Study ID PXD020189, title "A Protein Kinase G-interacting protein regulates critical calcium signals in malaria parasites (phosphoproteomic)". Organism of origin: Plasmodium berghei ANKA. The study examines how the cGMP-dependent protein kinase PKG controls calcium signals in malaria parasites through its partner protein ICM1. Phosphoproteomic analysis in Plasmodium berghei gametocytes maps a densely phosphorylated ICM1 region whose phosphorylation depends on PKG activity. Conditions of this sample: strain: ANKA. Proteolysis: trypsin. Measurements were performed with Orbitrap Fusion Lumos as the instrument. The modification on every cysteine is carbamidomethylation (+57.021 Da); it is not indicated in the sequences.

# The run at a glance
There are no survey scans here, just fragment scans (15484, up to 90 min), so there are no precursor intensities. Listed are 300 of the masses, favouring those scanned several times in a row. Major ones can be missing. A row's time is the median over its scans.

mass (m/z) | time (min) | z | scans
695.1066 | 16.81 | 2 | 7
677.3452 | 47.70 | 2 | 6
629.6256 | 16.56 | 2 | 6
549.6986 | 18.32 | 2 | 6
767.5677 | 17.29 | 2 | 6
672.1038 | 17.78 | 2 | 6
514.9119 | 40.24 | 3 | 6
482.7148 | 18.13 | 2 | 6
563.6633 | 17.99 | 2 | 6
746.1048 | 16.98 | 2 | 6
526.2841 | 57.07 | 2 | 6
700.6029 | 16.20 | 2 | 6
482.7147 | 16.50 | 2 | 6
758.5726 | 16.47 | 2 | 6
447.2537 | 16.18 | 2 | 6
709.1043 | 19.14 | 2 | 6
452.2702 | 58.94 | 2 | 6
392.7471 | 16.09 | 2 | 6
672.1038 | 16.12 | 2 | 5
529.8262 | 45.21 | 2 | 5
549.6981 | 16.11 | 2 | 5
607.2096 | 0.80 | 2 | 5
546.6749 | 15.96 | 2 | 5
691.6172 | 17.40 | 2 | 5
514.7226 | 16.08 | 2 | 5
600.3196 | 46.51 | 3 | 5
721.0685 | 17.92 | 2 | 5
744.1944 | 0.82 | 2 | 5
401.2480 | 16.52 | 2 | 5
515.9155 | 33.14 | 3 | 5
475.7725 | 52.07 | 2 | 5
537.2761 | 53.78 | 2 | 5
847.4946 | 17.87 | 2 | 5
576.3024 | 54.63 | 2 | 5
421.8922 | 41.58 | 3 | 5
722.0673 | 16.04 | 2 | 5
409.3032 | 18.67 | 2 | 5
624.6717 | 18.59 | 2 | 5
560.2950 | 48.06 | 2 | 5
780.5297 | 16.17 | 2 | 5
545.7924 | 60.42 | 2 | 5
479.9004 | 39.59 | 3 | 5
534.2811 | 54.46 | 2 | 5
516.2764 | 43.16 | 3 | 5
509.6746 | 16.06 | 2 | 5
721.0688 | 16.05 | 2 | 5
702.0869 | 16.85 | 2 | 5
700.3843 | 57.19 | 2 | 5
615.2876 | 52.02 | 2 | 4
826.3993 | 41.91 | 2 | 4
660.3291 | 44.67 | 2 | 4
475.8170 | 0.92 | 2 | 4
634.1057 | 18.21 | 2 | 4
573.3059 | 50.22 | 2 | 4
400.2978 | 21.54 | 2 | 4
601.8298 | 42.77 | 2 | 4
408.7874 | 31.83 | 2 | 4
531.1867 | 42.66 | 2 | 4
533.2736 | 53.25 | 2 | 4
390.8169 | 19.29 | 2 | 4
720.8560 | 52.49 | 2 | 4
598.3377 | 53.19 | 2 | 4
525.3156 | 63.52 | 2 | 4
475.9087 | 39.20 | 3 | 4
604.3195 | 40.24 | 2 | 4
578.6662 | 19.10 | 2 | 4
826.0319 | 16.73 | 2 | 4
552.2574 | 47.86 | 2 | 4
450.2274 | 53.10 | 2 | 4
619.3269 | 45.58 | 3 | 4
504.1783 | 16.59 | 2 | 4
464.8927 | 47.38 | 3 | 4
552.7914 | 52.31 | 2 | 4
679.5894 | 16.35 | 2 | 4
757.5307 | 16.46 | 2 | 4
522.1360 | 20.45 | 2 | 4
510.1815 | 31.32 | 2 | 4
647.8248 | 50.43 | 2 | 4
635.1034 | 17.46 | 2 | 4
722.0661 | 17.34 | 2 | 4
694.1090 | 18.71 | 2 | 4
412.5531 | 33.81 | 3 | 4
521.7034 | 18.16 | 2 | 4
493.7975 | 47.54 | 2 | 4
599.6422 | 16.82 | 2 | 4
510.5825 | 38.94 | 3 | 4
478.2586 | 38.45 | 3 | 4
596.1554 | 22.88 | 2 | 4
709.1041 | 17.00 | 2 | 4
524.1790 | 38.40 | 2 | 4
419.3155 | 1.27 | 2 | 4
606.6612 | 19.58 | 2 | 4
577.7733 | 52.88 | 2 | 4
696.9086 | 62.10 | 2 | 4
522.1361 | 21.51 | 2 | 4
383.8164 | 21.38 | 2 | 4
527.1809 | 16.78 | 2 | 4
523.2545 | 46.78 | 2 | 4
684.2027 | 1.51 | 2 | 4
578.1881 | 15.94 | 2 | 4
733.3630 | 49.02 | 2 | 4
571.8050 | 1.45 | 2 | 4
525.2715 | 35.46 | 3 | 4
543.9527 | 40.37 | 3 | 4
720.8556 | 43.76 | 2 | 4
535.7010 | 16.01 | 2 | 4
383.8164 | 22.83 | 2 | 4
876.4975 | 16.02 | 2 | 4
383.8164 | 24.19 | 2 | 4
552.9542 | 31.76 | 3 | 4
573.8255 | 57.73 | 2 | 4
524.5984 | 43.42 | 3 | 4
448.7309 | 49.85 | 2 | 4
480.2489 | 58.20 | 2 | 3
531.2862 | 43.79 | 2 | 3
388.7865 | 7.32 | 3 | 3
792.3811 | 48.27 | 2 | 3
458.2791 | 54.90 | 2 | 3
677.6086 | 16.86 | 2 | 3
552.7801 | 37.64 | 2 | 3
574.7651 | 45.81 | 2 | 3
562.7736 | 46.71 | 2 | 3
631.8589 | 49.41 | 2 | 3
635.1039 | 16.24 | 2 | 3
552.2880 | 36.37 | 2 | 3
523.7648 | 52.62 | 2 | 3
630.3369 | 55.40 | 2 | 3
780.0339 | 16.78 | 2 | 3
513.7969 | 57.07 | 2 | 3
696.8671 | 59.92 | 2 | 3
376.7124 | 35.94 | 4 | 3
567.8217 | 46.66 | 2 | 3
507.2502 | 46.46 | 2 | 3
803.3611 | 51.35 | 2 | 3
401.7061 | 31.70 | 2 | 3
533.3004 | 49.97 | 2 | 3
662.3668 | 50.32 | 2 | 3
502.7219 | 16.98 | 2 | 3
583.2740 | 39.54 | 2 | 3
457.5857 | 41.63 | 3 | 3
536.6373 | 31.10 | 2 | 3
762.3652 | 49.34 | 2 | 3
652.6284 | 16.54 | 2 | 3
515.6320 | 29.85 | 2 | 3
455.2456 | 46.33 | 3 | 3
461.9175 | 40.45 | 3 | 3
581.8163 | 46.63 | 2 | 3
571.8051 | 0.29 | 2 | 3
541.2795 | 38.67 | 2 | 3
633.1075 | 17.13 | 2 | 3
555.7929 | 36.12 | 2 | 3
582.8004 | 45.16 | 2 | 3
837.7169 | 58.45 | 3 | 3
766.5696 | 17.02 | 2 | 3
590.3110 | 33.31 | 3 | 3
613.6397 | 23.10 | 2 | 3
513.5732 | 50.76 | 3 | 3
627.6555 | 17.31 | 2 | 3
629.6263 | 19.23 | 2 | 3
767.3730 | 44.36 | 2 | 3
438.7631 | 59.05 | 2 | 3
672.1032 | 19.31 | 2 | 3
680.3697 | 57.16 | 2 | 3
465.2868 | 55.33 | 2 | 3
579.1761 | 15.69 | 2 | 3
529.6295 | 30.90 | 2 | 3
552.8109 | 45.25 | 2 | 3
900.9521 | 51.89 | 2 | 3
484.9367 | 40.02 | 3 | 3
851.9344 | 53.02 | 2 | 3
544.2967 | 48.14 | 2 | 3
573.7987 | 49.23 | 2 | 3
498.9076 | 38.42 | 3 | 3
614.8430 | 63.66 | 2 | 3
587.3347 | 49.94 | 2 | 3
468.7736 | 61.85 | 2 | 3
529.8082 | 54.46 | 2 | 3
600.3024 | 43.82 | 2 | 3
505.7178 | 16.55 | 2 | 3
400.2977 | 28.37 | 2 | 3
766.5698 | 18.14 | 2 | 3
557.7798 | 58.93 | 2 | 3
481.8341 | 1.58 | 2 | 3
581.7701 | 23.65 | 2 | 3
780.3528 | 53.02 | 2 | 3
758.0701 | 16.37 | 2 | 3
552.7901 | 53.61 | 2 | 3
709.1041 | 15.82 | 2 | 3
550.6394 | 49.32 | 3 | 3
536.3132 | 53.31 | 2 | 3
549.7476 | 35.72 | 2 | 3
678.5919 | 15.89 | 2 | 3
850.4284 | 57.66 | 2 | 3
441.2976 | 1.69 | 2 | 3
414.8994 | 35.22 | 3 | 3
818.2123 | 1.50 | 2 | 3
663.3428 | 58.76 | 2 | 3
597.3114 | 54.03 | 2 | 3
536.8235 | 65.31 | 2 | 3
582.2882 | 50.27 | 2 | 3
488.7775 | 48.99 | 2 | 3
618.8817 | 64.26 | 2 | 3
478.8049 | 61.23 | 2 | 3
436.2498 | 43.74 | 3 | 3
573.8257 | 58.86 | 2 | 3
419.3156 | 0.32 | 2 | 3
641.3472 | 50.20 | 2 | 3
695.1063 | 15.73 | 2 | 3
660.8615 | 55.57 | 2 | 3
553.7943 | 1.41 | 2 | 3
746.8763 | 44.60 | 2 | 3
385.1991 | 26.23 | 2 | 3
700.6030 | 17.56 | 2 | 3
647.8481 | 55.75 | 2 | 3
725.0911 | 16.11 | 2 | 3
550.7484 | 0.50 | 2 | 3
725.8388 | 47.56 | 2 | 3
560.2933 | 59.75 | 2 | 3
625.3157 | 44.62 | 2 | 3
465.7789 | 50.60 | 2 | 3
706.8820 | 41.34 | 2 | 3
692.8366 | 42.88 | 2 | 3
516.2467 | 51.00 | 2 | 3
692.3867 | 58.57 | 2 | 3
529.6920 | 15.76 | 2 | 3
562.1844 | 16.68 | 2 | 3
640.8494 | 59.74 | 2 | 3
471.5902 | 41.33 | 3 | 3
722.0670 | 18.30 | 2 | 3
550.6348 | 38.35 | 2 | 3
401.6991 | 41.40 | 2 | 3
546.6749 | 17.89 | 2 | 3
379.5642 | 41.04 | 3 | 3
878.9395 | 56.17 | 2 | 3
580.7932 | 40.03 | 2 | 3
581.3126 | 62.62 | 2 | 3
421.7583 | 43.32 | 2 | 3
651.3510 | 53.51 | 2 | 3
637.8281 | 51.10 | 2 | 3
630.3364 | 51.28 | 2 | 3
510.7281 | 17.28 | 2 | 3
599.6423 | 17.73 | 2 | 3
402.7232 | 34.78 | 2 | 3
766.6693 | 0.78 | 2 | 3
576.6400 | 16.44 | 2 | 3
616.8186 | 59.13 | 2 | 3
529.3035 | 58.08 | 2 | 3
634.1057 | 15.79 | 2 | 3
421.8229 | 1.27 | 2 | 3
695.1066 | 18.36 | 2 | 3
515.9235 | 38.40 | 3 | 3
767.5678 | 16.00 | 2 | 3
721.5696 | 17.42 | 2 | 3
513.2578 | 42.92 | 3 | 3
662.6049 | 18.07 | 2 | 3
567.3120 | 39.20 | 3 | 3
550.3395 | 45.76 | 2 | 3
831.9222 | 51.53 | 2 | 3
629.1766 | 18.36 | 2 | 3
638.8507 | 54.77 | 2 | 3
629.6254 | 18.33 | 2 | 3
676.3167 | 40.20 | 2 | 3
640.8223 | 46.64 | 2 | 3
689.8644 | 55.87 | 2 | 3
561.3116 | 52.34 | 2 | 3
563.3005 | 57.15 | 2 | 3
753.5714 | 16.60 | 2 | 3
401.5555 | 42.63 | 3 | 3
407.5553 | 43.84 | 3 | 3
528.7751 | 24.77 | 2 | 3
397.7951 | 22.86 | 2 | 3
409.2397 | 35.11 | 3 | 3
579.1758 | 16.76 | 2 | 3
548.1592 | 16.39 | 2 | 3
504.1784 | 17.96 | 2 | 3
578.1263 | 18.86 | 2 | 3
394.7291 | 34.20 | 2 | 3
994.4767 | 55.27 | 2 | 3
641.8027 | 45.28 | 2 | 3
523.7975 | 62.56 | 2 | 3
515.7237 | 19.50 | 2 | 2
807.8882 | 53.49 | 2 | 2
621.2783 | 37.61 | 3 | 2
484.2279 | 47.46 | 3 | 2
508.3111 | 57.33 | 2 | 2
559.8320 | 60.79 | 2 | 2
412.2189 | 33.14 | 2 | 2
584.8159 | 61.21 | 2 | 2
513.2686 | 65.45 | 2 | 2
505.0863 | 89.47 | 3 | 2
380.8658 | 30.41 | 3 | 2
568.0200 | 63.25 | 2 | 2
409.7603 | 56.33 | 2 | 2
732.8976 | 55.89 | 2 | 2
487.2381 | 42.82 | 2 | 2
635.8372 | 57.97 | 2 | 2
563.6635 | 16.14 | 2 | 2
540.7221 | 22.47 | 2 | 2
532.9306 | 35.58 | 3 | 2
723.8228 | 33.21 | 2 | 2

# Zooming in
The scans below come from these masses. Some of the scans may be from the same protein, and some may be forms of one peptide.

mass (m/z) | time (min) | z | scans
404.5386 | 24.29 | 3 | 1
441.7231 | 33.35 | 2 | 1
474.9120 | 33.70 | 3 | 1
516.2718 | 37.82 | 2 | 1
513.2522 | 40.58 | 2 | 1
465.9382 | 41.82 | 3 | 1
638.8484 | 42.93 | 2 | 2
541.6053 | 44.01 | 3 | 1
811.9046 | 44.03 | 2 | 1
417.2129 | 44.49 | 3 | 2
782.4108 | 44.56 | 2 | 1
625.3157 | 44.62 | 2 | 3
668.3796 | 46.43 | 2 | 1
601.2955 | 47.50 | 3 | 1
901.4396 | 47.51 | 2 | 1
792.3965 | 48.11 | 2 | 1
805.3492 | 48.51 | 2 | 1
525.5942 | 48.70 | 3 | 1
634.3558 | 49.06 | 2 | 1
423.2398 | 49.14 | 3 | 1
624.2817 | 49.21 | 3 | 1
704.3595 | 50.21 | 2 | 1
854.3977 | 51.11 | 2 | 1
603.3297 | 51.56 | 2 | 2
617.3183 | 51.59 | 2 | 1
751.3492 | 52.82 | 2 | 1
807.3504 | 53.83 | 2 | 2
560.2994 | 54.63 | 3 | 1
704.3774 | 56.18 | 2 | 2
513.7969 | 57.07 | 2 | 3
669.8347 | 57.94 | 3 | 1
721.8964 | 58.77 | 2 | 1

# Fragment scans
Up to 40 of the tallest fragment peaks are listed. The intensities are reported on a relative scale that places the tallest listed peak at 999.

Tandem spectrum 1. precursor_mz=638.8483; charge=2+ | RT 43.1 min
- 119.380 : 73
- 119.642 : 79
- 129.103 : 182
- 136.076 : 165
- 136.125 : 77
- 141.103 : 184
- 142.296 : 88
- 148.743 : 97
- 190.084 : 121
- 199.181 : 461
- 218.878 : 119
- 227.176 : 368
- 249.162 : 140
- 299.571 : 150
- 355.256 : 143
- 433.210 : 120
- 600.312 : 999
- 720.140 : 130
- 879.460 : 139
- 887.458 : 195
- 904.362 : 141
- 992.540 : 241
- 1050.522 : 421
Sequences that fit:
  ILYSSIPNNQK (fairly confident, 90%)
Annotation: 600.31 [y5]; 199.18 [a2]; 1050.52 [y9]; 227.18 [b2]; 887.46 [y8]; 129.10 [y1-H2O]; 136.08 [imm. Y]

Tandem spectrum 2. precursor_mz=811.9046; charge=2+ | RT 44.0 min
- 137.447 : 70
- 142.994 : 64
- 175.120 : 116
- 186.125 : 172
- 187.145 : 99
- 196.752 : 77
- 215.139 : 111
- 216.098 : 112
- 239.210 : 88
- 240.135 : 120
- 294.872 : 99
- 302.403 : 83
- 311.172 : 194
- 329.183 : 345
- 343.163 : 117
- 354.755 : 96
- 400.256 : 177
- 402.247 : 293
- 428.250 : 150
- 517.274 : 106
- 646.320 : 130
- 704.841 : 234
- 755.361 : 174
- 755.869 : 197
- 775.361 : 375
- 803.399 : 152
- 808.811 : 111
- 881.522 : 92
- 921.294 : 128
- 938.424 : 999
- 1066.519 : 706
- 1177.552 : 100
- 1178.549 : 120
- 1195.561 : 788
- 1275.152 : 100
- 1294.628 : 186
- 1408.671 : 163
Sequences that fit:
  LTNVEKYEEDLNR (confident, 99%)
Annotation: 938.42 [y7]; 1195.56 [y9]; 1066.52 [y8]; 775.36 [y6]; 329.18 [b3]; 402.25 [y3]; 704.84 [y11^2]; 755.87 [y12^2+i]; 311.17 [b3-H2O]; 1294.63 [y10]; 400.26 [a4]; 755.36 [y12^2]; 1408.67 [y11]; 803.40 [prec-NH3^2]; 428.25 [b4]; 646.32 [y5]; 1178.55 [y9-H2O+i]; 343.16 [NVE internal]; 175.12 [y1]; 216.10 [TN internal]; 215.14 [b2]; 517.27 [y4]; 1177.55 [y9-H2O]; 187.15 [a2]

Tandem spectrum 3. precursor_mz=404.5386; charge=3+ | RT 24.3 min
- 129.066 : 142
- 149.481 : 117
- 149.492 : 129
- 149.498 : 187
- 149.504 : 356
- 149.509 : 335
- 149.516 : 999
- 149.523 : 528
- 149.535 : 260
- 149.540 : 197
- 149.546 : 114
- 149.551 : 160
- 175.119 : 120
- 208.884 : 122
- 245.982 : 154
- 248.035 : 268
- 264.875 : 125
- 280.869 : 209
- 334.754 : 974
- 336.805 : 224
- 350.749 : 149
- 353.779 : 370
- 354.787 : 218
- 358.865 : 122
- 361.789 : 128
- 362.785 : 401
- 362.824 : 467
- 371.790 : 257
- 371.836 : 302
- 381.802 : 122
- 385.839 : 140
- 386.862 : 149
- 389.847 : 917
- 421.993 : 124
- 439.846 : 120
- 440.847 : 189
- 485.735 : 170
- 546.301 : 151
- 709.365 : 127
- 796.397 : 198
Sequences that fit:
  GALSSSYNEKR (fairly confident, 90%)
Annotation: 796.40 [y6]; 485.74 [y8^2]; 546.30 [y4]; 129.07 [b2]; 709.37 [y5]; 175.12 [y1]

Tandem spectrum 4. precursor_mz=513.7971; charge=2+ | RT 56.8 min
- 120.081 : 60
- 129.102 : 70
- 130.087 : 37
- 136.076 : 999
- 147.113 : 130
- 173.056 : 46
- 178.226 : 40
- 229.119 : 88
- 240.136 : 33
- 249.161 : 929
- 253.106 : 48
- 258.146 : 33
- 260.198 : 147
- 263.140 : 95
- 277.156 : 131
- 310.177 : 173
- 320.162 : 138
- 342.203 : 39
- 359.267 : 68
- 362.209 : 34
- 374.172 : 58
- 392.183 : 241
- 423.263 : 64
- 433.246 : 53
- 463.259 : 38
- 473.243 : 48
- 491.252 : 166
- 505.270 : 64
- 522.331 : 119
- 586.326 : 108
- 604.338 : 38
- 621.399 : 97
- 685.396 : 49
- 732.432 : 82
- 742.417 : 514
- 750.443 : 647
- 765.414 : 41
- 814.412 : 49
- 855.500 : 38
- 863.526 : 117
Sequences that fit:
  YIEVYVIK (confident, 99%)
Annotation: 136.08 [imm. Y]; 249.16 [a2]; 750.44 [y6]; 392.18 [EVY internal]; 491.25 [EVYV internal]; 260.20 [y2]; 277.16 [b2]; 147.11 [y1]; 522.33 [y4]; 863.53 [y7]; 621.40 [y5]; 263.14 [VY internal]; 229.12 [EV internal]; 732.43 [y6-H2O]; 129.10 [y1-H2O]; 359.27 [y3]; 505.27 [b4]; 423.26 [y7-H2O^2]; 374.17 [EVY-H2O internal]; 342.20 [IEV internal]; 130.09 [y1-NH3]; 362.21 [VYV internal]
Further peaks fit a co-eluting peptide: DGIGVYIYK/2 at m/z 514.28, with 173.06 [b2]; 310.18 [y2]; 586.33 [y4]; 685.40 [y5]; 742.42 [y6]; 855.50 [y7]

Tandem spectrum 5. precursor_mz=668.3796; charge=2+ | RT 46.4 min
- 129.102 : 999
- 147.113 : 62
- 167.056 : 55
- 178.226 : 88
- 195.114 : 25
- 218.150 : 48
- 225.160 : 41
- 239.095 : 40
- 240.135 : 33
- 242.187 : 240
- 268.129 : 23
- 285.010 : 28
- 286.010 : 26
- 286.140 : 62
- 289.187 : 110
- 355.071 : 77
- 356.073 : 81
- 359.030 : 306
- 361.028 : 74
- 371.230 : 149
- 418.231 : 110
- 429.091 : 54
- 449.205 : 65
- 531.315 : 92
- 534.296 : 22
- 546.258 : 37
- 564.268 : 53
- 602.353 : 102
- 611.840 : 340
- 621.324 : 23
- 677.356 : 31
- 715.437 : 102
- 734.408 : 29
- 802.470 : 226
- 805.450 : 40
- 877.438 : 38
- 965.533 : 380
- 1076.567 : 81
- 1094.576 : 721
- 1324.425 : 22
Sequences that fit:
  LKEYSLAIEAAK (confident, 99%)
Annotation: 129.10 [y1-H2O]; 1094.58 [y10]; 965.53 [y9]; 611.84 [y11^2]; 242.19 [b2]; 802.47 [y8]; 371.23 [b3]; 418.23 [y4]; 289.19 [y3]; 602.35 [y6]; 715.44 [y7]; 531.32 [y5]; 1076.57 [y10-H2O]; 147.11 [y1]; 218.15 [y2]; 225.16 [b2-NH3]; 805.45 [b7]; 734.41 [b6]; 621.32 [b5]; 534.30 [b4]

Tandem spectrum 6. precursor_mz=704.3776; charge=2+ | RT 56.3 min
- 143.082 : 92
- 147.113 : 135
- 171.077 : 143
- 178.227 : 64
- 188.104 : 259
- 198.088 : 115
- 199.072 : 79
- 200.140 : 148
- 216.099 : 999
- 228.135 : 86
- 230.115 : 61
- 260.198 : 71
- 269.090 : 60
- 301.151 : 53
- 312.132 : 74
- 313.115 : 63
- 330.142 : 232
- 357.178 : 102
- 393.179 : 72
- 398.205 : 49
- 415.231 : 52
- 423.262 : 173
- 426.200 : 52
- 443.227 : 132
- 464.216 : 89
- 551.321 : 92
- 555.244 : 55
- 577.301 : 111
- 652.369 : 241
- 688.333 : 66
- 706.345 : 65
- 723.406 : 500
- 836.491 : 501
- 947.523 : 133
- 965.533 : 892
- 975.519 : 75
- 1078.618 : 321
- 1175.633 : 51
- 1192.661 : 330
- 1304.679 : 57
Sequences that fit:
  NTNIEIATQYIK (confident, 99%)
Annotation: 216.10 [b2]; 965.53 [y8]; 836.49 [y7]; 723.41 [y6]; 1192.66 [y10]; 1078.62 [y9]; 188.10 [a2]; 652.37 [y5]; 330.14 [b3]; 423.26 [y3]; 200.14 [NI-CO internal]; 147.11 [y1]; 947.52 [y8-H2O]; 443.23 [b4]; 198.09 [b2-H2O]; 357.18 [NIE internal]; 551.32 [y4]; 464.22 [ATQY internal]; 228.14 [NI internal]; 199.07 [b2-NH3]; 312.13 [b3-H2O]; 393.18 [TQY internal]; 260.20 [y2]; 313.12 [b3-NH3]; 230.12 [TQ internal]; 555.24 [b5-NH3]; 301.15 [ATQ internal]; 415.23 [a4]; 426.20 [b4-NH3]; 1175.63 [y10-NH3]

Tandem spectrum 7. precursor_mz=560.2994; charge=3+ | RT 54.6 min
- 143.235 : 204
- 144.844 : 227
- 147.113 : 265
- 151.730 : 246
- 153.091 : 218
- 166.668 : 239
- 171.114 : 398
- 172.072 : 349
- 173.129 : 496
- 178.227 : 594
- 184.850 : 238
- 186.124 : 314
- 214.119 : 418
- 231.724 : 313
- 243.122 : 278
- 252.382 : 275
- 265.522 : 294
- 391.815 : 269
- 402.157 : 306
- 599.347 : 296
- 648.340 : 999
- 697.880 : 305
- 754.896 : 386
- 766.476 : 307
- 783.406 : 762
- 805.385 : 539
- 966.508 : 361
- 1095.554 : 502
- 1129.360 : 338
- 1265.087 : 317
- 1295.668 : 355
Sequences that fit:
  LGNVSIEGDKFICVK (confident, 99%)
Annotation: 648.34 [y11^2]; 783.41 [y14^2]; 1095.55 [y9]; 171.11 [b2]; 754.90 [y13^2]; 966.51 [y8]; 1295.67 [y11]; 697.88 [y12^2]; 147.11 [y1]

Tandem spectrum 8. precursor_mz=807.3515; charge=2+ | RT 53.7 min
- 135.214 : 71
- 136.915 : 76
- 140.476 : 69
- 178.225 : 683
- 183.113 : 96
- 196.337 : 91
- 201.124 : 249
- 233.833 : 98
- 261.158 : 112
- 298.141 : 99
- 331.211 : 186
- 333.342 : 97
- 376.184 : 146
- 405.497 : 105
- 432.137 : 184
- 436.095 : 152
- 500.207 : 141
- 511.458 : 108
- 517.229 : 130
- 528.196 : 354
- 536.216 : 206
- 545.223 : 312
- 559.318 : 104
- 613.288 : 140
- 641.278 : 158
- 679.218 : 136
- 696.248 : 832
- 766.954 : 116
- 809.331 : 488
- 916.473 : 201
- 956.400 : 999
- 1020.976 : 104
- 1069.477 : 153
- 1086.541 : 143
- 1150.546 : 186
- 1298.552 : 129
Sequences that fit:
  ISDDNIFICCDNK (confident, 99%)
Annotation: 956.40 [y7]; 696.25 [y5]; 809.33 [y6]; 528.20 [b5-NH3]; 545.22 [b5]; 201.12 [b2]; 536.22 [y4]; 432.14 [SDDN internal]; 641.28 [b6-NH3]; 1069.48 [y8]; 436.10 [CCD internal]; 376.18 [y3]; 679.22 [y5-NH3]; 517.23 [a5]; 1298.55 [y10]; 261.16 [y2]; 298.14 [b3-H2O]; 183.11 [b2-H2O]
Further peaks fit a co-eluting peptide: LTSYSM[Oxidation]DEIIDGVR/2 at m/z 807.89, with 331.21 [y3]; 559.32 [y5]; 916.47 [y8]; 1150.55 [y10]

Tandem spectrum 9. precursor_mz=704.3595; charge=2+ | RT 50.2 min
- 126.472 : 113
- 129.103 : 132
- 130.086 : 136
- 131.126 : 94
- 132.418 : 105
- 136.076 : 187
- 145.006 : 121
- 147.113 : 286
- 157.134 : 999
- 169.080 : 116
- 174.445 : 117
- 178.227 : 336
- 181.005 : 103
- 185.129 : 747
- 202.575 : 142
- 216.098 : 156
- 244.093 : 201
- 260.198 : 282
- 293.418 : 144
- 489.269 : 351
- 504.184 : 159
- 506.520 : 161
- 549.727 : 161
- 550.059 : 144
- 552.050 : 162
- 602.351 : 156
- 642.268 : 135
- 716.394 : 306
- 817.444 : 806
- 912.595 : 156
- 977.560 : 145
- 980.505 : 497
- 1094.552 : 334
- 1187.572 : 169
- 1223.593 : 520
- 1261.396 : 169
Sequences that fit:
  ALENYTNINDIK (confident, 99%)
Annotation: 157.13 [a2]; 817.44 [y7]; 185.13 [b2]; 1223.59 [y10]; 980.51 [y8]; 489.27 [y4]; 1094.55 [y9]; 716.39 [y6]; 147.11 [y1]; 260.20 [y2]; 244.09 [EN internal]; 136.08 [imm. Y]; 216.10 [TN internal]; 602.35 [y5]; 130.09 [y1-NH3]; 129.10 [y1-H2O]

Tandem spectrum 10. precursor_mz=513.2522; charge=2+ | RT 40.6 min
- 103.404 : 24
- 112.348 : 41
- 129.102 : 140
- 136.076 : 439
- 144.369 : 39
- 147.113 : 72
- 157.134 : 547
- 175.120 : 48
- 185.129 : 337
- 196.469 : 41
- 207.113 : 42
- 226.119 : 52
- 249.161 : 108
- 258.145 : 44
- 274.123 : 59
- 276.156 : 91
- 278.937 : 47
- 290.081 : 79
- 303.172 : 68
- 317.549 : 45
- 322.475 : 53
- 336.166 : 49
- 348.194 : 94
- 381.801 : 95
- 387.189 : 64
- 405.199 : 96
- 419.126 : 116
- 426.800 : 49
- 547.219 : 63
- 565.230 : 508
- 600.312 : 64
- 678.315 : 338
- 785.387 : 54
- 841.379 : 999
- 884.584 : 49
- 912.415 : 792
Sequences that fit:
  IAYLCEEK (confident, 99%)
Annotation: 841.38 [y6]; 912.42 [y7]; 157.13 [a2]; 565.23 [y4]; 136.08 [imm. Y]; 678.32 [y5]; 185.13 [b2]; 129.10 [y1-H2O]; 419.13 [CEE internal]; 405.20 [y3]; 348.19 [b3]; 276.16 [y2]; 290.08 [CE internal]; 147.11 [y1]; 387.19 [y3-H2O]; 547.22 [y4-H2O]; 274.12 [LC internal]; 258.15 [y2-H2O]

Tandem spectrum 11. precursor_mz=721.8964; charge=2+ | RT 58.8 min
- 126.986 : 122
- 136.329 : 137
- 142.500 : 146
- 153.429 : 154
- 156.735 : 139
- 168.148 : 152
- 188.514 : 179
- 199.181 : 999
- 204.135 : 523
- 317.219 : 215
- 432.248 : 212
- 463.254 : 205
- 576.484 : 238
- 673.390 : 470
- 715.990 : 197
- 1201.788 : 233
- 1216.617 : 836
Sequences that fit:
  LLSDNNIQLDIGK (fairly confident, 90%)
Annotation: 199.18 [a2]; 1216.62 [y11]; 204.14 [y2]; 673.39 [y6]; 317.22 [y3]; 432.25 [y4]

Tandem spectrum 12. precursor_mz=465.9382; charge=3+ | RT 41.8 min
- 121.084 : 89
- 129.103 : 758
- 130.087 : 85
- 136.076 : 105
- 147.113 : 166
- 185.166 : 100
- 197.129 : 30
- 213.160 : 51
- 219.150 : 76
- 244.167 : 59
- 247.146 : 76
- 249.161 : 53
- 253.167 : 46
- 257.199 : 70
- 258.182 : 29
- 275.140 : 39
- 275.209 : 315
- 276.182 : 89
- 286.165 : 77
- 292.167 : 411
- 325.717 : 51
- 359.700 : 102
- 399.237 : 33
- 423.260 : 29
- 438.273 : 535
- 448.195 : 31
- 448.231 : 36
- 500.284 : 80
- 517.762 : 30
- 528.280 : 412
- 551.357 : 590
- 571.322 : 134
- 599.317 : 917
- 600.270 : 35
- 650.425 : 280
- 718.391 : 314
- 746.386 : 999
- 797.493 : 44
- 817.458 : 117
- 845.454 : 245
Sequences that fit:
  LREEAFVIYKK (confident, 99%)
Annotation: 746.39 [b6]; 599.32 [b5]; 129.10 [y1-H2O]; 551.36 [y4]; 438.27 [y3]; 528.28 [b4]; 292.17 [YK internal]; 275.21 [y2]; 718.39 [a6]; 650.43 [y5]; 845.45 [b7]; 147.11 [y1]; 571.32 [a5]; 817.46 [a7]; 136.08 [imm. Y]; 185.17 [VI-CO internal]; 276.18 [y4^2]; 130.09 [y1-NH3]; 500.28 [a4]; 219.15 [FV-CO internal]; 247.15 [FV internal]; 257.20 [y2-H2O]; 325.72 [y5^2]; 213.16 [VI internal]; 253.17 [b2-NH3]; 797.49 [y6]; 399.24 [b3]; 258.18 [y2-NH3]

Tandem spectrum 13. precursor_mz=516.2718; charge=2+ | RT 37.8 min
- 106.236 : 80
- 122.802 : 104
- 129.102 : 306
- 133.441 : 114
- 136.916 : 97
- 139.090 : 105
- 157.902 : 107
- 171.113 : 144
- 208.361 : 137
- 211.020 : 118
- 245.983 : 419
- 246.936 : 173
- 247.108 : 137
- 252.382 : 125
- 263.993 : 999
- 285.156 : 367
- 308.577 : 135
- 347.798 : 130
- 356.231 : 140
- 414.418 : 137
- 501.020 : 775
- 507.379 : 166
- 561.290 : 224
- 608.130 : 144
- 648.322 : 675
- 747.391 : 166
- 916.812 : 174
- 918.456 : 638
Sequences that fit:
  LGNVSIEGDK (confident, 99%)
Annotation: 648.32 [y6]; 918.46 [y9]; 285.16 [b3]; 129.10 [y1-H2O]; 561.29 [y5]; 747.39 [y7]; 171.11 [b2]

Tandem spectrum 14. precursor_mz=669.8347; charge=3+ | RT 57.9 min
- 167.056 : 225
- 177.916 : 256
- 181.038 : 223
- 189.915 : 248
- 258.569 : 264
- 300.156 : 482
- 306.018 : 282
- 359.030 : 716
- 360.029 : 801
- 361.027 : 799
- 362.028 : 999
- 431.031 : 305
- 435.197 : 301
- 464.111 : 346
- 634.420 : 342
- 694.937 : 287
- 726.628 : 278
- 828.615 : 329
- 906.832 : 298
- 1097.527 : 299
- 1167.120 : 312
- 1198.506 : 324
Sequences that fit: not identified

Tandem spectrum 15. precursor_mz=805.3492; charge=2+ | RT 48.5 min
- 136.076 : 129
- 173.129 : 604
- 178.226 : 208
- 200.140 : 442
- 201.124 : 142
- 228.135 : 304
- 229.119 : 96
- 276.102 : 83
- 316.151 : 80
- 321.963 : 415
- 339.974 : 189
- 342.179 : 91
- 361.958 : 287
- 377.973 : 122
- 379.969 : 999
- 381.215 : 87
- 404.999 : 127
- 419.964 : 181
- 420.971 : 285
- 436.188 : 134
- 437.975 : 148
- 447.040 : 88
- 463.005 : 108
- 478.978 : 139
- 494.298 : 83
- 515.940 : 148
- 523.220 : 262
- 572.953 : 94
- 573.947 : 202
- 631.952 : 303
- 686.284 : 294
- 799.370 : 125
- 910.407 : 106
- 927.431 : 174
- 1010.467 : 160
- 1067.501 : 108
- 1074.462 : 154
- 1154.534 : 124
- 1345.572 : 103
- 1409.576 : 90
Sequences that fit:
  SIDGYM[Oxidation]QLYSCEK (confident, 99%)
Annotation: 173.13 [a2]; 686.28 [y5]; 523.22 [y4]; 927.43 [y7]; 1010.47 [y8-CH4SO]; 1074.46 [y8]; 201.12 [b2]; 436.19 [y3]; 136.08 [imm. Y]; 799.37 [y6]; 910.41 [y7-NH3]; 1345.57 [y11-CH4SO]; 1409.58 [y11]; 316.15 [b3]
Further peaks fit a co-eluting peptide: NLNLSSNNEELYAK/2 at m/z 804.90, with 228.14 [b2]; 342.18 [b3]; 381.22 [y3]; 494.30 [y4]; 1067.50 [y9]; 1154.53 [y10]

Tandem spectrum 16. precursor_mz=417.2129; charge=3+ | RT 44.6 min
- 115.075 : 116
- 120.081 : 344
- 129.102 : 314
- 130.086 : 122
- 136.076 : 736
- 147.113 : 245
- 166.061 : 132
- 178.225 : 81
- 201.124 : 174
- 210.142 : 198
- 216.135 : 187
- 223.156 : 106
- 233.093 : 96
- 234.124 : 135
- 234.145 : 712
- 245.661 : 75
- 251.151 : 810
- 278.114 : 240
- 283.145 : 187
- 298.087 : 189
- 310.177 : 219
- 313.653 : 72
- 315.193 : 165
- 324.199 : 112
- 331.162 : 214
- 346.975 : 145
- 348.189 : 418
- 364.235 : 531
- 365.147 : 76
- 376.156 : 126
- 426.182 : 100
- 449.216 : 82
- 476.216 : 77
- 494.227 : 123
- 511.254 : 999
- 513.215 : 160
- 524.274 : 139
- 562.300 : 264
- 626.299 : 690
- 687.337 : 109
Sequences that fit:
  LHLM[Oxidation]DIYNSK (confident, 99%)
Annotation: 511.25 [y4]; 251.15 [b2]; 136.08 [imm. Y]; 234.15 [y2]; 626.30 [b5]; 364.24 [b3]; 348.19 [y3]; 129.10 [y1-H2O]; 562.30 [b5-CH4SO]; 147.11 [y1]; 278.11 [YN internal]; 331.16 [y3-NH3]; 216.14 [y2-H2O]; 513.22 [HLM[Oxidation]D internal]; 376.16 [LM[Oxidation]D internal]; 494.23 [y4-NH3]; 130.09 [y1-NH3]; 223.16 [a2]; 365.15 [YNS internal]; 313.65 [b5^2]

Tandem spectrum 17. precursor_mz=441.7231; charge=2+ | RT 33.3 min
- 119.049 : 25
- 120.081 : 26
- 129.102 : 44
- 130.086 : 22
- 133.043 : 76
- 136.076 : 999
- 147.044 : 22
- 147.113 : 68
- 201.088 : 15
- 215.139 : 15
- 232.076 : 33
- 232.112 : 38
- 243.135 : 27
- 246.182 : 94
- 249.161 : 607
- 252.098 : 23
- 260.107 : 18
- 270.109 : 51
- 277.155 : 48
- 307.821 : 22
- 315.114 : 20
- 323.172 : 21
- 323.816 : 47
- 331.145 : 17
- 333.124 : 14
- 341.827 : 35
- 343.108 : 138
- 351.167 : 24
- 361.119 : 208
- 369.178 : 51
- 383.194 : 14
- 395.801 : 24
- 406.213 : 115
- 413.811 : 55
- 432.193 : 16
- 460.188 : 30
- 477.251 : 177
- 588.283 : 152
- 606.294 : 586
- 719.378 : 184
Sequences that fit:
  YIEACVK (confident, 99%)
Annotation: 136.08 [imm. Y]; 249.16 [a2]; 606.29 [y5]; 361.12 [EAC internal]; 719.38 [y6]; 477.25 [y4]; 588.28 [y5-H2O]; 343.11 [EAC-H2O internal]; 406.21 [y3]; 246.18 [y2]; 133.04 [imm. C(cam)]; 147.11 [y1]; 277.16 [b2]; 129.10 [y1-H2O]; 232.11 [CV-CO internal]; 232.08 [AC internal]; 460.19 [EACV internal]; 243.14 [IE internal]; 130.09 [y1-NH3]; 260.11 [CV internal]; 331.15 [ACV internal]; 215.14 [IE-CO internal]; 201.09 [EA internal]

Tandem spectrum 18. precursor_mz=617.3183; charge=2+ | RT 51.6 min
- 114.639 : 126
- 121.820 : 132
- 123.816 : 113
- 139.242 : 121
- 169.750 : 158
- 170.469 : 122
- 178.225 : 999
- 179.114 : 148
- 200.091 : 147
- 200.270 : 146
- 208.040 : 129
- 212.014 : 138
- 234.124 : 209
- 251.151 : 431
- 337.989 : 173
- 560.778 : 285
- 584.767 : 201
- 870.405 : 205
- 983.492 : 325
Sequences that fit:
  LHLMDIYNSK (fairly confident, 90%)
Annotation: 251.15 [b2]; 983.49 [y8]; 560.78 [y9^2]; 870.41 [y7]

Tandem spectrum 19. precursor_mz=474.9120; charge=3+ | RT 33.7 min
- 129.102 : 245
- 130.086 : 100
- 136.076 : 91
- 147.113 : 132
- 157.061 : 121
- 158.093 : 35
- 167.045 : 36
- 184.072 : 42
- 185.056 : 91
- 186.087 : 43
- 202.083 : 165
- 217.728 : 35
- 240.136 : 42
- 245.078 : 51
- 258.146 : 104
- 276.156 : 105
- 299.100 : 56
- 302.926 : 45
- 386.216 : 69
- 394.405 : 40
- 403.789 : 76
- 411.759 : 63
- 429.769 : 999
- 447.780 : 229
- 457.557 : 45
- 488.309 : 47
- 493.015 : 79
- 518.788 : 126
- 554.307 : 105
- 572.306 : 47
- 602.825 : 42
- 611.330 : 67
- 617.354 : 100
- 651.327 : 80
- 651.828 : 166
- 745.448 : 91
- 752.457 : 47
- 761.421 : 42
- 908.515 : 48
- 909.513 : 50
Sequences that fit:
  SNNAGAYKEVIEK (confident, 99%)
Annotation: 129.10 [y1-H2O]; 202.08 [b2]; 147.11 [y1]; 518.79 [y9^2]; 276.16 [y2]; 554.31 [y10^2]; 258.15 [y2-H2O]; 617.35 [y5]; 130.09 [y1-NH3]; 136.08 [imm. Y]; 745.45 [y6]; 185.06 [b2-NH3]; 611.33 [y11^2]; 299.10 [b3-NH3]; 909.51 [y7+i]; 908.52 [y7]; 488.31 [y4]; 184.07 [b2-H2O]

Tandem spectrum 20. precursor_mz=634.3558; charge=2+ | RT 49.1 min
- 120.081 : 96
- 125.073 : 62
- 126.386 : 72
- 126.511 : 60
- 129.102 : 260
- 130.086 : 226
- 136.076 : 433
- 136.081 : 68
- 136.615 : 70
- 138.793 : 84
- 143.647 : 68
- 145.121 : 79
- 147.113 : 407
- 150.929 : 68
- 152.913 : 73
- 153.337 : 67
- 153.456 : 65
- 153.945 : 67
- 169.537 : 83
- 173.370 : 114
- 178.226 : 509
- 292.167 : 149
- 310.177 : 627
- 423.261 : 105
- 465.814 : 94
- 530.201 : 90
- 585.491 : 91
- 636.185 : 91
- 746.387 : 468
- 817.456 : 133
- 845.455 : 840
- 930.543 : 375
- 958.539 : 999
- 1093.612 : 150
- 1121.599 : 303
Relative to scan 12, this peptide measures about 128.10 Da lighter. Recurring here: scan 12's b6, b7 and y1. Shifted by that mass: that scan's y3 to 310.18 (y2 here), y4 to 423.26 (y3 here).
Sequences that fit:
  LREEAFVIYK (fairly confident, 90%)
Annotation: 958.54 [b8]; 845.46 [b7]; 310.18 [y2]; 746.39 [b6]; 136.08 [imm. Y]; 147.11 [y1]; 930.54 [a8]; 1121.60 [b9]; 129.10 [y1-H2O]; 130.09 [y1-NH3]; 1093.61 [a9]; 292.17 [y2-H2O]; 817.46 [a7]; 423.26 [y3]; 120.08 [imm. F]

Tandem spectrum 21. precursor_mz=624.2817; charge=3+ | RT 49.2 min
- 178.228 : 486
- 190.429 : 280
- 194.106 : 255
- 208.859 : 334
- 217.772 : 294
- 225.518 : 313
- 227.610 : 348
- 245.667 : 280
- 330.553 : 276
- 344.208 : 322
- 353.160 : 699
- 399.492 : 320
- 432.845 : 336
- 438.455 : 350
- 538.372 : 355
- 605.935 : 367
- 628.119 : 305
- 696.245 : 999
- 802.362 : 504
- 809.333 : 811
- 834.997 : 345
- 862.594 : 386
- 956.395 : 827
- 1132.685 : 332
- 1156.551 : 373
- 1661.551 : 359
Against scan 8, the neutral mass is about 257.13 Da heavier. Shared peaks include that scan's y5, y6 and y7. Shifted by that mass: that scan's b5 to 802.36 (b7 here).
Sequences that fit:
  EKISDDNIFICCDNK (fairly confident, 90%)
Annotation: 696.25 [y5]; 956.40 [y7]; 809.33 [y6]; 802.36 [b7]

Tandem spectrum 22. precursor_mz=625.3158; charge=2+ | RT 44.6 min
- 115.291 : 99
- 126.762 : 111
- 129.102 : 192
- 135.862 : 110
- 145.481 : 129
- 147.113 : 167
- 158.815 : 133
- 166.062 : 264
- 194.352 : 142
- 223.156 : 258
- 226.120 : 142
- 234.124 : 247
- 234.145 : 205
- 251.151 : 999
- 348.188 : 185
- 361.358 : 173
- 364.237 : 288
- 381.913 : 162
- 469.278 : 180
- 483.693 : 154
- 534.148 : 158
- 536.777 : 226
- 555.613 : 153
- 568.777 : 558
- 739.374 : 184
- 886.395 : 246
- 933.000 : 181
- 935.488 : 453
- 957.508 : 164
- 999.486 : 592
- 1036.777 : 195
Same neutral mass as scan 16, at another charge and at about the same time. Recurring here: scan 16's b2, b3, y1, y2 and y3.
Sequences that fit:
  LHLM[Oxidation]DIYNSK (confident, 99%)
Annotation: 251.15 [b2]; 999.49 [y8]; 568.78 [y9^2]; 935.49 [y8-CH4SO]; 364.24 [b3]; 223.16 [a2]; 886.40 [y7]; 536.78 [y9-CH4SO^2]; 234.15 [y2]; 129.10 [y1-H2O]; 348.19 [y3]; 739.37 [b6]; 147.11 [y1]

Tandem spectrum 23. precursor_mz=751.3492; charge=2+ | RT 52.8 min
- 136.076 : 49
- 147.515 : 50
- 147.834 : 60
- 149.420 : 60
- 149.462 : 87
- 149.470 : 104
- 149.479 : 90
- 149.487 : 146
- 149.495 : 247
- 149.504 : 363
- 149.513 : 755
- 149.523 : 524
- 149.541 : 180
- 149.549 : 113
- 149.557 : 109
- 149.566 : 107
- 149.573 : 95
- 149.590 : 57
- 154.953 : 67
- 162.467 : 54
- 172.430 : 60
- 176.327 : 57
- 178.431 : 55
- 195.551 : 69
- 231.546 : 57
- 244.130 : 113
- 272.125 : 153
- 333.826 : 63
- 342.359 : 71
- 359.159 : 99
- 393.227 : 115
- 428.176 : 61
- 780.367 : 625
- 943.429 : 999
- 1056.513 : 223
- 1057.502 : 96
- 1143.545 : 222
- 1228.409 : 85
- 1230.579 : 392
Sequences that fit:
  DGVSSIYGSNEAFR (fairly confident, 90%)
Annotation: 943.43 [y8]; 780.37 [y7]; 1230.58 [y11]; 1056.51 [y9]; 1143.55 [y10]; 272.13 [b3]; 393.23 [y3]; 244.13 [a3]; 359.16 [b4]; 428.18 [b5-H2O]; 136.08 [imm. Y]

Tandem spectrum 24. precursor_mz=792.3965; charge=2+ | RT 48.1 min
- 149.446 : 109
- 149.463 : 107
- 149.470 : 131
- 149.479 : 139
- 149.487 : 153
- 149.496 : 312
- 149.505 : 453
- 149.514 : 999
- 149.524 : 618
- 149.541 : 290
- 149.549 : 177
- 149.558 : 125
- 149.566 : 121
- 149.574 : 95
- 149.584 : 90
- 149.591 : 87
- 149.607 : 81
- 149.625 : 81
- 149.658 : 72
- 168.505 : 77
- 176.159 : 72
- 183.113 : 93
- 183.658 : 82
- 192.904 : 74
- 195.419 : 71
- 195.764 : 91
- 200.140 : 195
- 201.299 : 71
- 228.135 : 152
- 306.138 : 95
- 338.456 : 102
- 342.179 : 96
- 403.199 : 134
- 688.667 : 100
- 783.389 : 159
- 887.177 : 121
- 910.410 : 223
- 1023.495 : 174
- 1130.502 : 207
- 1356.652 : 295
Sequences that fit:
  QVGYIISCTATTNR (tentative, 60%)
  another sequence or form (tentative, 40%)
Annotation: 1356.65 [y12]; 910.41 [y8]; 200.14 [a2]; 1023.50 [y9]; 783.39 [prec-H2O^2]; 228.14 [b2]

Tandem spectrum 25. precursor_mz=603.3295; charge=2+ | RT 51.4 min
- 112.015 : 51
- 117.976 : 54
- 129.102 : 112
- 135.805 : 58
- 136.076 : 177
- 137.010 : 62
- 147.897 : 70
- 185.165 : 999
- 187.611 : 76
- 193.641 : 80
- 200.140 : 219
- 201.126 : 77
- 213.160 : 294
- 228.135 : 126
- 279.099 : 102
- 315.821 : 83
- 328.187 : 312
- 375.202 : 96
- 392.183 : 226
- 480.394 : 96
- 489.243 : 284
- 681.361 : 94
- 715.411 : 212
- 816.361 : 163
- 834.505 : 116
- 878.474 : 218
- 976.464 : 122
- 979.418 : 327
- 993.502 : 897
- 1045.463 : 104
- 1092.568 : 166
Sequences that fit:
  IVDYLLNNNK (confident, 99%)
Annotation: 185.17 [a2]; 993.50 [y8]; 328.19 [b3]; 213.16 [b2]; 489.24 [y4]; 392.18 [DYL internal]; 200.14 [LN-CO internal]; 878.47 [y7]; 715.41 [y6]; 136.08 [imm. Y]; 1092.57 [y9]; 228.14 [LN internal]; 129.10 [y1-H2O]; 279.10 [DY internal]; 375.20 [y3]

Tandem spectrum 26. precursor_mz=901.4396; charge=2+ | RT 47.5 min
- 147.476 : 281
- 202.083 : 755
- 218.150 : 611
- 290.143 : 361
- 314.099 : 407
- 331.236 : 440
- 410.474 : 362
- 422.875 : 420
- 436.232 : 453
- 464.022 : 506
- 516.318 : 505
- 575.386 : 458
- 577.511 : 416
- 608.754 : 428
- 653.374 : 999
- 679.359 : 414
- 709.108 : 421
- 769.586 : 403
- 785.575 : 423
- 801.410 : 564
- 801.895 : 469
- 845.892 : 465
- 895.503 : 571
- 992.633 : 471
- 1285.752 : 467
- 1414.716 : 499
Sequences that fit:
  SNEGYENIELHNALAK (fairly confident, 90%)
Annotation: 653.37 [y6]; 202.08 [b2]; 218.15 [y2]; 895.50 [y8]; 516.32 [y5]; 436.23 [LHNA internal]; 331.24 [y3]; 314.10 [b3-NH3]

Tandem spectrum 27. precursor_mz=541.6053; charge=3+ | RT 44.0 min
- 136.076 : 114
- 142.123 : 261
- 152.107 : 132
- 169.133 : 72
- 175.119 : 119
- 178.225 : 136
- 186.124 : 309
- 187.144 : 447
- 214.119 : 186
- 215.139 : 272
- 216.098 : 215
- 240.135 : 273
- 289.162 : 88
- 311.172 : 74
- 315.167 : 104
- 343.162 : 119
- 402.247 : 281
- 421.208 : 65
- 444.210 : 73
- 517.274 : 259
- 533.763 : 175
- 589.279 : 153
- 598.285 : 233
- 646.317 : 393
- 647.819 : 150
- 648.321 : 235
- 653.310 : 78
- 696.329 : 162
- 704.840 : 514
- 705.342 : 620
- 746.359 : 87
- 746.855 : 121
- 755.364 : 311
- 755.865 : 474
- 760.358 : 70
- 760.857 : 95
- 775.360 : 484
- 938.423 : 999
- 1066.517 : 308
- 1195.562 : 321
Same neutral mass as scan 2, at another charge and at about the same time. The peaks in common include that scan's y4, y5, y6, y7, y8, y9, y11^2 and y12^2.
Sequences that fit:
  LTNVEKYEEDLNR (confident, 99%)
Annotation: 938.42 [y7]; 705.34 [y11^2+i]; 704.84 [y11^2]; 775.36 [y6]; 755.87 [y12^2+i]; 187.14 [a2]; 646.32 [y5]; 1195.56 [y9]; 755.36 [y12^2]; 186.12 [NV-CO internal]; 1066.52 [y8]; 402.25 [y3]; 215.14 [b2]; 517.27 [y4]; 648.32 [y10^2+i]; 598.29 [y9^2]; 216.10 [TN internal]; 214.12 [NV internal]; 533.76 [y8^2]; 696.33 [y11-NH3^2]; 589.28 [y9-H2O^2]; 647.82 [y10^2]; 746.86 [y12-NH3^2]; 175.12 [y1]; 343.16 [NVE internal]; 136.08 [imm. Y]; 315.17 [TNV internal]; 289.16 [y2]; 746.36 [y12-H2O^2]; 311.17 [b3-H2O]; 444.21 [TNVE internal]; 421.21 [EKY internal]

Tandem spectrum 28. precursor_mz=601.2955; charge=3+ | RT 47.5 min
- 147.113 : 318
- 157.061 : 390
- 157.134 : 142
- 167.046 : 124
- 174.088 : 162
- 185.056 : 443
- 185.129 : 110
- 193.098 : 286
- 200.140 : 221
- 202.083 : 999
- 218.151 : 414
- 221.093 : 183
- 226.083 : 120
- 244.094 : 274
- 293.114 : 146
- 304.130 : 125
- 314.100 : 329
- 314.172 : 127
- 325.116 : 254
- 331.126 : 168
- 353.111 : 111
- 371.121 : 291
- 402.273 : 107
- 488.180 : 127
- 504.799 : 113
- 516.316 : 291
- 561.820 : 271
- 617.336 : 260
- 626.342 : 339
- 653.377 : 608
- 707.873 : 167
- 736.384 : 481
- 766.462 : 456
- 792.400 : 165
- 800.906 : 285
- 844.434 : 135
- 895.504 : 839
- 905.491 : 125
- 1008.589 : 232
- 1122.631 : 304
Same neutral mass as scan 26, in a different charge state and at about the same time. The peaks in common include scan 26's b2, y2, y5, y6 and y8.
Sequences that fit:
  SNEGYENIELHNALAK (confident, 99%)
Annotation: 202.08 [b2]; 895.50 [y8]; 653.38 [y6]; 736.38 [y13^2]; 766.46 [y7]; 185.06 [b2-NH3]; 218.15 [y2]; 626.34 [y11^2]; 314.10 [b3-NH3]; 147.11 [y1]; 1122.63 [y10]; 516.32 [y5]; 371.12 [b4-NH3]; 193.10 [GY-CO internal]; 800.91 [y14^2]; 244.09 [NE internal]; 561.82 [y10^2]; 617.34 [y11-H2O^2]; 1008.59 [y9]; 200.14 [y2-H2O]; 221.09 [GY internal]; 331.13 [b3]; 707.87 [y12^2]; 792.40 [y14-NH3^2]; 174.09 [a2]; 293.11 [YE internal]; 157.13 [AL-CO internal]; 226.08 [NE-H2O internal]; 504.80 [y9^2]; 185.13 [AL internal]; 402.27 [y4]

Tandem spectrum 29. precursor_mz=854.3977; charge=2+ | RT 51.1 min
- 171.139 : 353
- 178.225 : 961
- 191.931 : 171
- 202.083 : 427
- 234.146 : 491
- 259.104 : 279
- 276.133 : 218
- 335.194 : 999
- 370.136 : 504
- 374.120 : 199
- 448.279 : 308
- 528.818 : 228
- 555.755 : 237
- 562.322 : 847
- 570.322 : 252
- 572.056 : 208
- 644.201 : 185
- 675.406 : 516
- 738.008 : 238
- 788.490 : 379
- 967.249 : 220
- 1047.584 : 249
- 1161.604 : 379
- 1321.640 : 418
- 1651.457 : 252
Sequences that fit:
  SNGQCDEELINITSK (confident, 99%)
Annotation: 335.19 [y3]; 562.32 [y5]; 675.41 [y6]; 370.14 [b4-NH3]; 234.15 [y2]; 202.08 [b2]; 1321.64 [y11]; 788.49 [y7]; 1161.60 [y10]; 448.28 [y4]; 259.10 [b3]; 374.12 [DEE internal]

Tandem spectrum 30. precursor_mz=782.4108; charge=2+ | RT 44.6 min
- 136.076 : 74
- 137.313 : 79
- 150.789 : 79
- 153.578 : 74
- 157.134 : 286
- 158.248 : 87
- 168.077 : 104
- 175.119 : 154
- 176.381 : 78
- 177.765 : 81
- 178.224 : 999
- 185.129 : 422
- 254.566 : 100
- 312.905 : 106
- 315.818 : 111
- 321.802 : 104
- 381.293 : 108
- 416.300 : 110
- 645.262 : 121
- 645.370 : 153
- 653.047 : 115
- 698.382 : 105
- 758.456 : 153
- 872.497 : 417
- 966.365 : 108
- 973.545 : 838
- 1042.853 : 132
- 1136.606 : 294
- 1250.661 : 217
Against scan 9, the neutral mass is about 156.10 Da heavier. Shared peaks include that scan's b2. Moved by the same mass: that scan's y2 to 416.30 (y3 here), y4 to 645.37 (y5 here), y5 to 758.46 (y6 here), y6 to 872.50 (y7 here), y7 to 973.55 (y8 here).
Sequences that fit:
  ALENYTNINDIKR (confident, 99%)
Annotation: 973.55 [y8]; 185.13 [b2]; 872.50 [y7]; 1136.61 [y9]; 157.13 [a2]; 1250.66 [y10]; 175.12 [y1]; 758.46 [y6]; 645.37 [y5]; 416.30 [y3]; 136.08 [imm. Y]

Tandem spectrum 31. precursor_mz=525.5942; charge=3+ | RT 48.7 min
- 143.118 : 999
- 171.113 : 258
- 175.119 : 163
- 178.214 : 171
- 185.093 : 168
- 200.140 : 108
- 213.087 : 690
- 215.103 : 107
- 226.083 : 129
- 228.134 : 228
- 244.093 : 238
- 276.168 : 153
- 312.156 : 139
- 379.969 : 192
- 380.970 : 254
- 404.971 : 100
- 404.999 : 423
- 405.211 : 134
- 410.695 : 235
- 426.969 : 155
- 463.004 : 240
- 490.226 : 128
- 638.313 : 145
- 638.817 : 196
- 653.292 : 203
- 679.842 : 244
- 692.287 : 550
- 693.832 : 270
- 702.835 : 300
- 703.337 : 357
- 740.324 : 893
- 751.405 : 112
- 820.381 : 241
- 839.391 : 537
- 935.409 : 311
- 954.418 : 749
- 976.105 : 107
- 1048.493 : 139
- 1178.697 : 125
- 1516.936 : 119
Sequences that fit:
  GLENILDKGDDETR (confident, 99%)
Annotation: 143.12 [a2]; 692.29 [y6]; 703.34 [y12^2+i]; 935.41 [y8]; 702.84 [y12^2]; 693.83 [y12-H2O^2]; 171.11 [b2]; 820.38 [y7]; 410.70 [y7^2]; 638.82 [y11^2+i]; 175.12 [y1]; 276.17 [y2]; 638.31 [y11^2]; 1048.49 [y9]; 405.21 [y3]

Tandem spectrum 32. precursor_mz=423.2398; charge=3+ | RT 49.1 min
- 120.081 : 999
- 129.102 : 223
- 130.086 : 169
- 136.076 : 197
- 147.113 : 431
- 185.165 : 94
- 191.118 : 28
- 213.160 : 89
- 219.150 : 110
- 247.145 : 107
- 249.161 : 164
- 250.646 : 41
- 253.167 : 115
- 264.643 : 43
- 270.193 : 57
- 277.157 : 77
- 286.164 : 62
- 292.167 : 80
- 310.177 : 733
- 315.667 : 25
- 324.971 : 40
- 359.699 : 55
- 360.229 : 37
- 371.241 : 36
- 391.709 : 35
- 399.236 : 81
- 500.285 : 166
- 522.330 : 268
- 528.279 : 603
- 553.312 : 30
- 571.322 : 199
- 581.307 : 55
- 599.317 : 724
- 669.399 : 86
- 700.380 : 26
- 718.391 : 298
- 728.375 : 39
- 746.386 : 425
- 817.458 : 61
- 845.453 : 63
Same neutral mass as scan 20, at another charge and at about the same time. Shared peaks include scan 20's b6, b7, y1 and y2.
Sequences that fit:
  LREEAFVIYK (confident, 99%)
Annotation: 120.08 [imm. F]; 310.18 [y2]; 599.32 [b5]; 528.28 [b4]; 147.11 [y1]; 746.39 [b6]; 718.39 [a6]; 522.33 [y4]; 129.10 [y1-H2O]; 571.32 [a5]; 136.08 [imm. Y]; 130.09 [y1-NH3]; 500.29 [a4]; 249.16 [IY-CO internal]; 253.17 [b2-NH3]; 219.15 [FV-CO internal]; 247.15 [FV internal]; 185.17 [VI-CO internal]; 213.16 [VI internal]; 669.40 [y5]; 399.24 [b3]; 292.17 [y2-H2O]; 277.16 [IY internal]; 845.45 [b7]; 817.46 [a7]; 270.19 [b2]; 581.31 [b5-H2O]; 264.64 [b4^2]; 728.38 [b6-H2O]; 360.23 [FVI internal]; 371.24 [a3]; 191.12 [b3-H2O^2]

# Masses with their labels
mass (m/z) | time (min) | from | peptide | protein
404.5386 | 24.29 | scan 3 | GALSSSYNEKR | Clathrin heavy chain (A0A509ARS1)
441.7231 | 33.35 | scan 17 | YIEACVK | Clathrin heavy chain (A0A509ARS1)
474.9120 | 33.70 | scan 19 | SNNAGAYKEVIEK | Clathrin heavy chain (A0A509ARS1)
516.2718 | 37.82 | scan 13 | LGNVSIEGDK | Clathrin heavy chain (A0A509ARS1)
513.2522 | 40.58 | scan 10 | IAYLCEEK | Clathrin heavy chain (A0A509ARS1)
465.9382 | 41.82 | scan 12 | LREEAFVIYKK | Clathrin heavy chain (A0A509ARS1)
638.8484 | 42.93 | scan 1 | ILYSSIPNNQK | Clathrin heavy chain (A0A509ARS1)
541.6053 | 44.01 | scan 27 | LTNVEKYEEDLNR | Clathrin heavy chain (A0A509ARS1)
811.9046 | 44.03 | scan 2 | LTNVEKYEEDLNR | Clathrin heavy chain (A0A509ARS1)
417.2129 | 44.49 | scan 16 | LHLM[Oxidation]DIYNSK | Clathrin heavy chain (A0A509ARS1)
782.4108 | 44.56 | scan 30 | ALENYTNINDIKR | Clathrin heavy chain (A0A509ARS1)
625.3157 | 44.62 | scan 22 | LHLM[Oxidation]DIYNSK | Clathrin heavy chain (A0A509ARS1)
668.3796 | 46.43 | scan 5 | LKEYSLAIEAAK | Clathrin heavy chain (A0A509ARS1)
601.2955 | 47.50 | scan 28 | SNEGYENIELHNALAK | Clathrin heavy chain (A0A509ARS1)
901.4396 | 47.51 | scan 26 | SNEGYENIELHNALAK | Clathrin heavy chain (A0A509ARS1)
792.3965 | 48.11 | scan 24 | QVGYIISCTATTNR (uncertain) | Armadillo repeat protein (A0A509APW0), if the peptide is right
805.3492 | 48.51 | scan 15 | SIDGYM[Oxidation]QLYSCEK | Clathrin heavy chain (A0A509ARS1)
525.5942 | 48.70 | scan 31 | GLENILDKGDDETR | Armadillo repeat protein (A0A509APW0)
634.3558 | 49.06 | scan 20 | LREEAFVIYK | Clathrin heavy chain (A0A509ARS1)
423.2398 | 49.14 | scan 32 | LREEAFVIYK | Clathrin heavy chain (A0A509ARS1)
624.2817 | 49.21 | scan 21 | EKISDDNIFICCDNK | Clathrin heavy chain (A0A509ARS1)
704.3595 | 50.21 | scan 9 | ALENYTNINDIK | Clathrin heavy chain (A0A509ARS1)
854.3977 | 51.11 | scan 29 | SNGQCDEELINITSK | Clathrin heavy chain (A0A509ARS1)
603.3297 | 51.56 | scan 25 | IVDYLLNNNK | Clathrin heavy chain (A0A509ARS1)
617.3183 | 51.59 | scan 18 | LHLMDIYNSK | Clathrin heavy chain (A0A509ARS1)
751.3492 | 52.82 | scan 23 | DGVSSIYGSNEAFR | Clathrin heavy chain (A0A509ARS1)
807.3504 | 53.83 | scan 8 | ISDDNIFICCDNK | Clathrin heavy chain (A0A509ARS1)
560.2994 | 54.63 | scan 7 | LGNVSIEGDKFICVK | Clathrin heavy chain (A0A509ARS1)
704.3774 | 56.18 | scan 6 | NTNIEIATQYIK | Clathrin heavy chain (A0A509ARS1)
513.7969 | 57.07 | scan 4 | YIEVYVIK | Clathrin heavy chain (A0A509ARS1)
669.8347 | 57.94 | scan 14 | unlabelled | -
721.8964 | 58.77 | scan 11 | LLSDNNIQLDIGK | Clathrin heavy chain (A0A509ARS1)

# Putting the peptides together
- Scans 1, 2, 3, 4, 5, 6, 7, 8, 9, 10, 11, 12, 13, 15, 16, 17, 18, 19, 20, 21, 22, 23, 25, 26, 27, 28, 29, 30 and 32: 24 peptides of Clathrin heavy chain (PBANKA_1434700, A0A509ARS1). These scans cover residues 27-41, 193-205, 246-255, 314-328, 631-665, 720-727, 733-745, 929-935, 998-1005, 1065-1080, 1123-1137, 1265-1275, 1337-1361, 1387-1399, 1436-1448, 1523-1533 and 1541-1552 of its 1986 residues.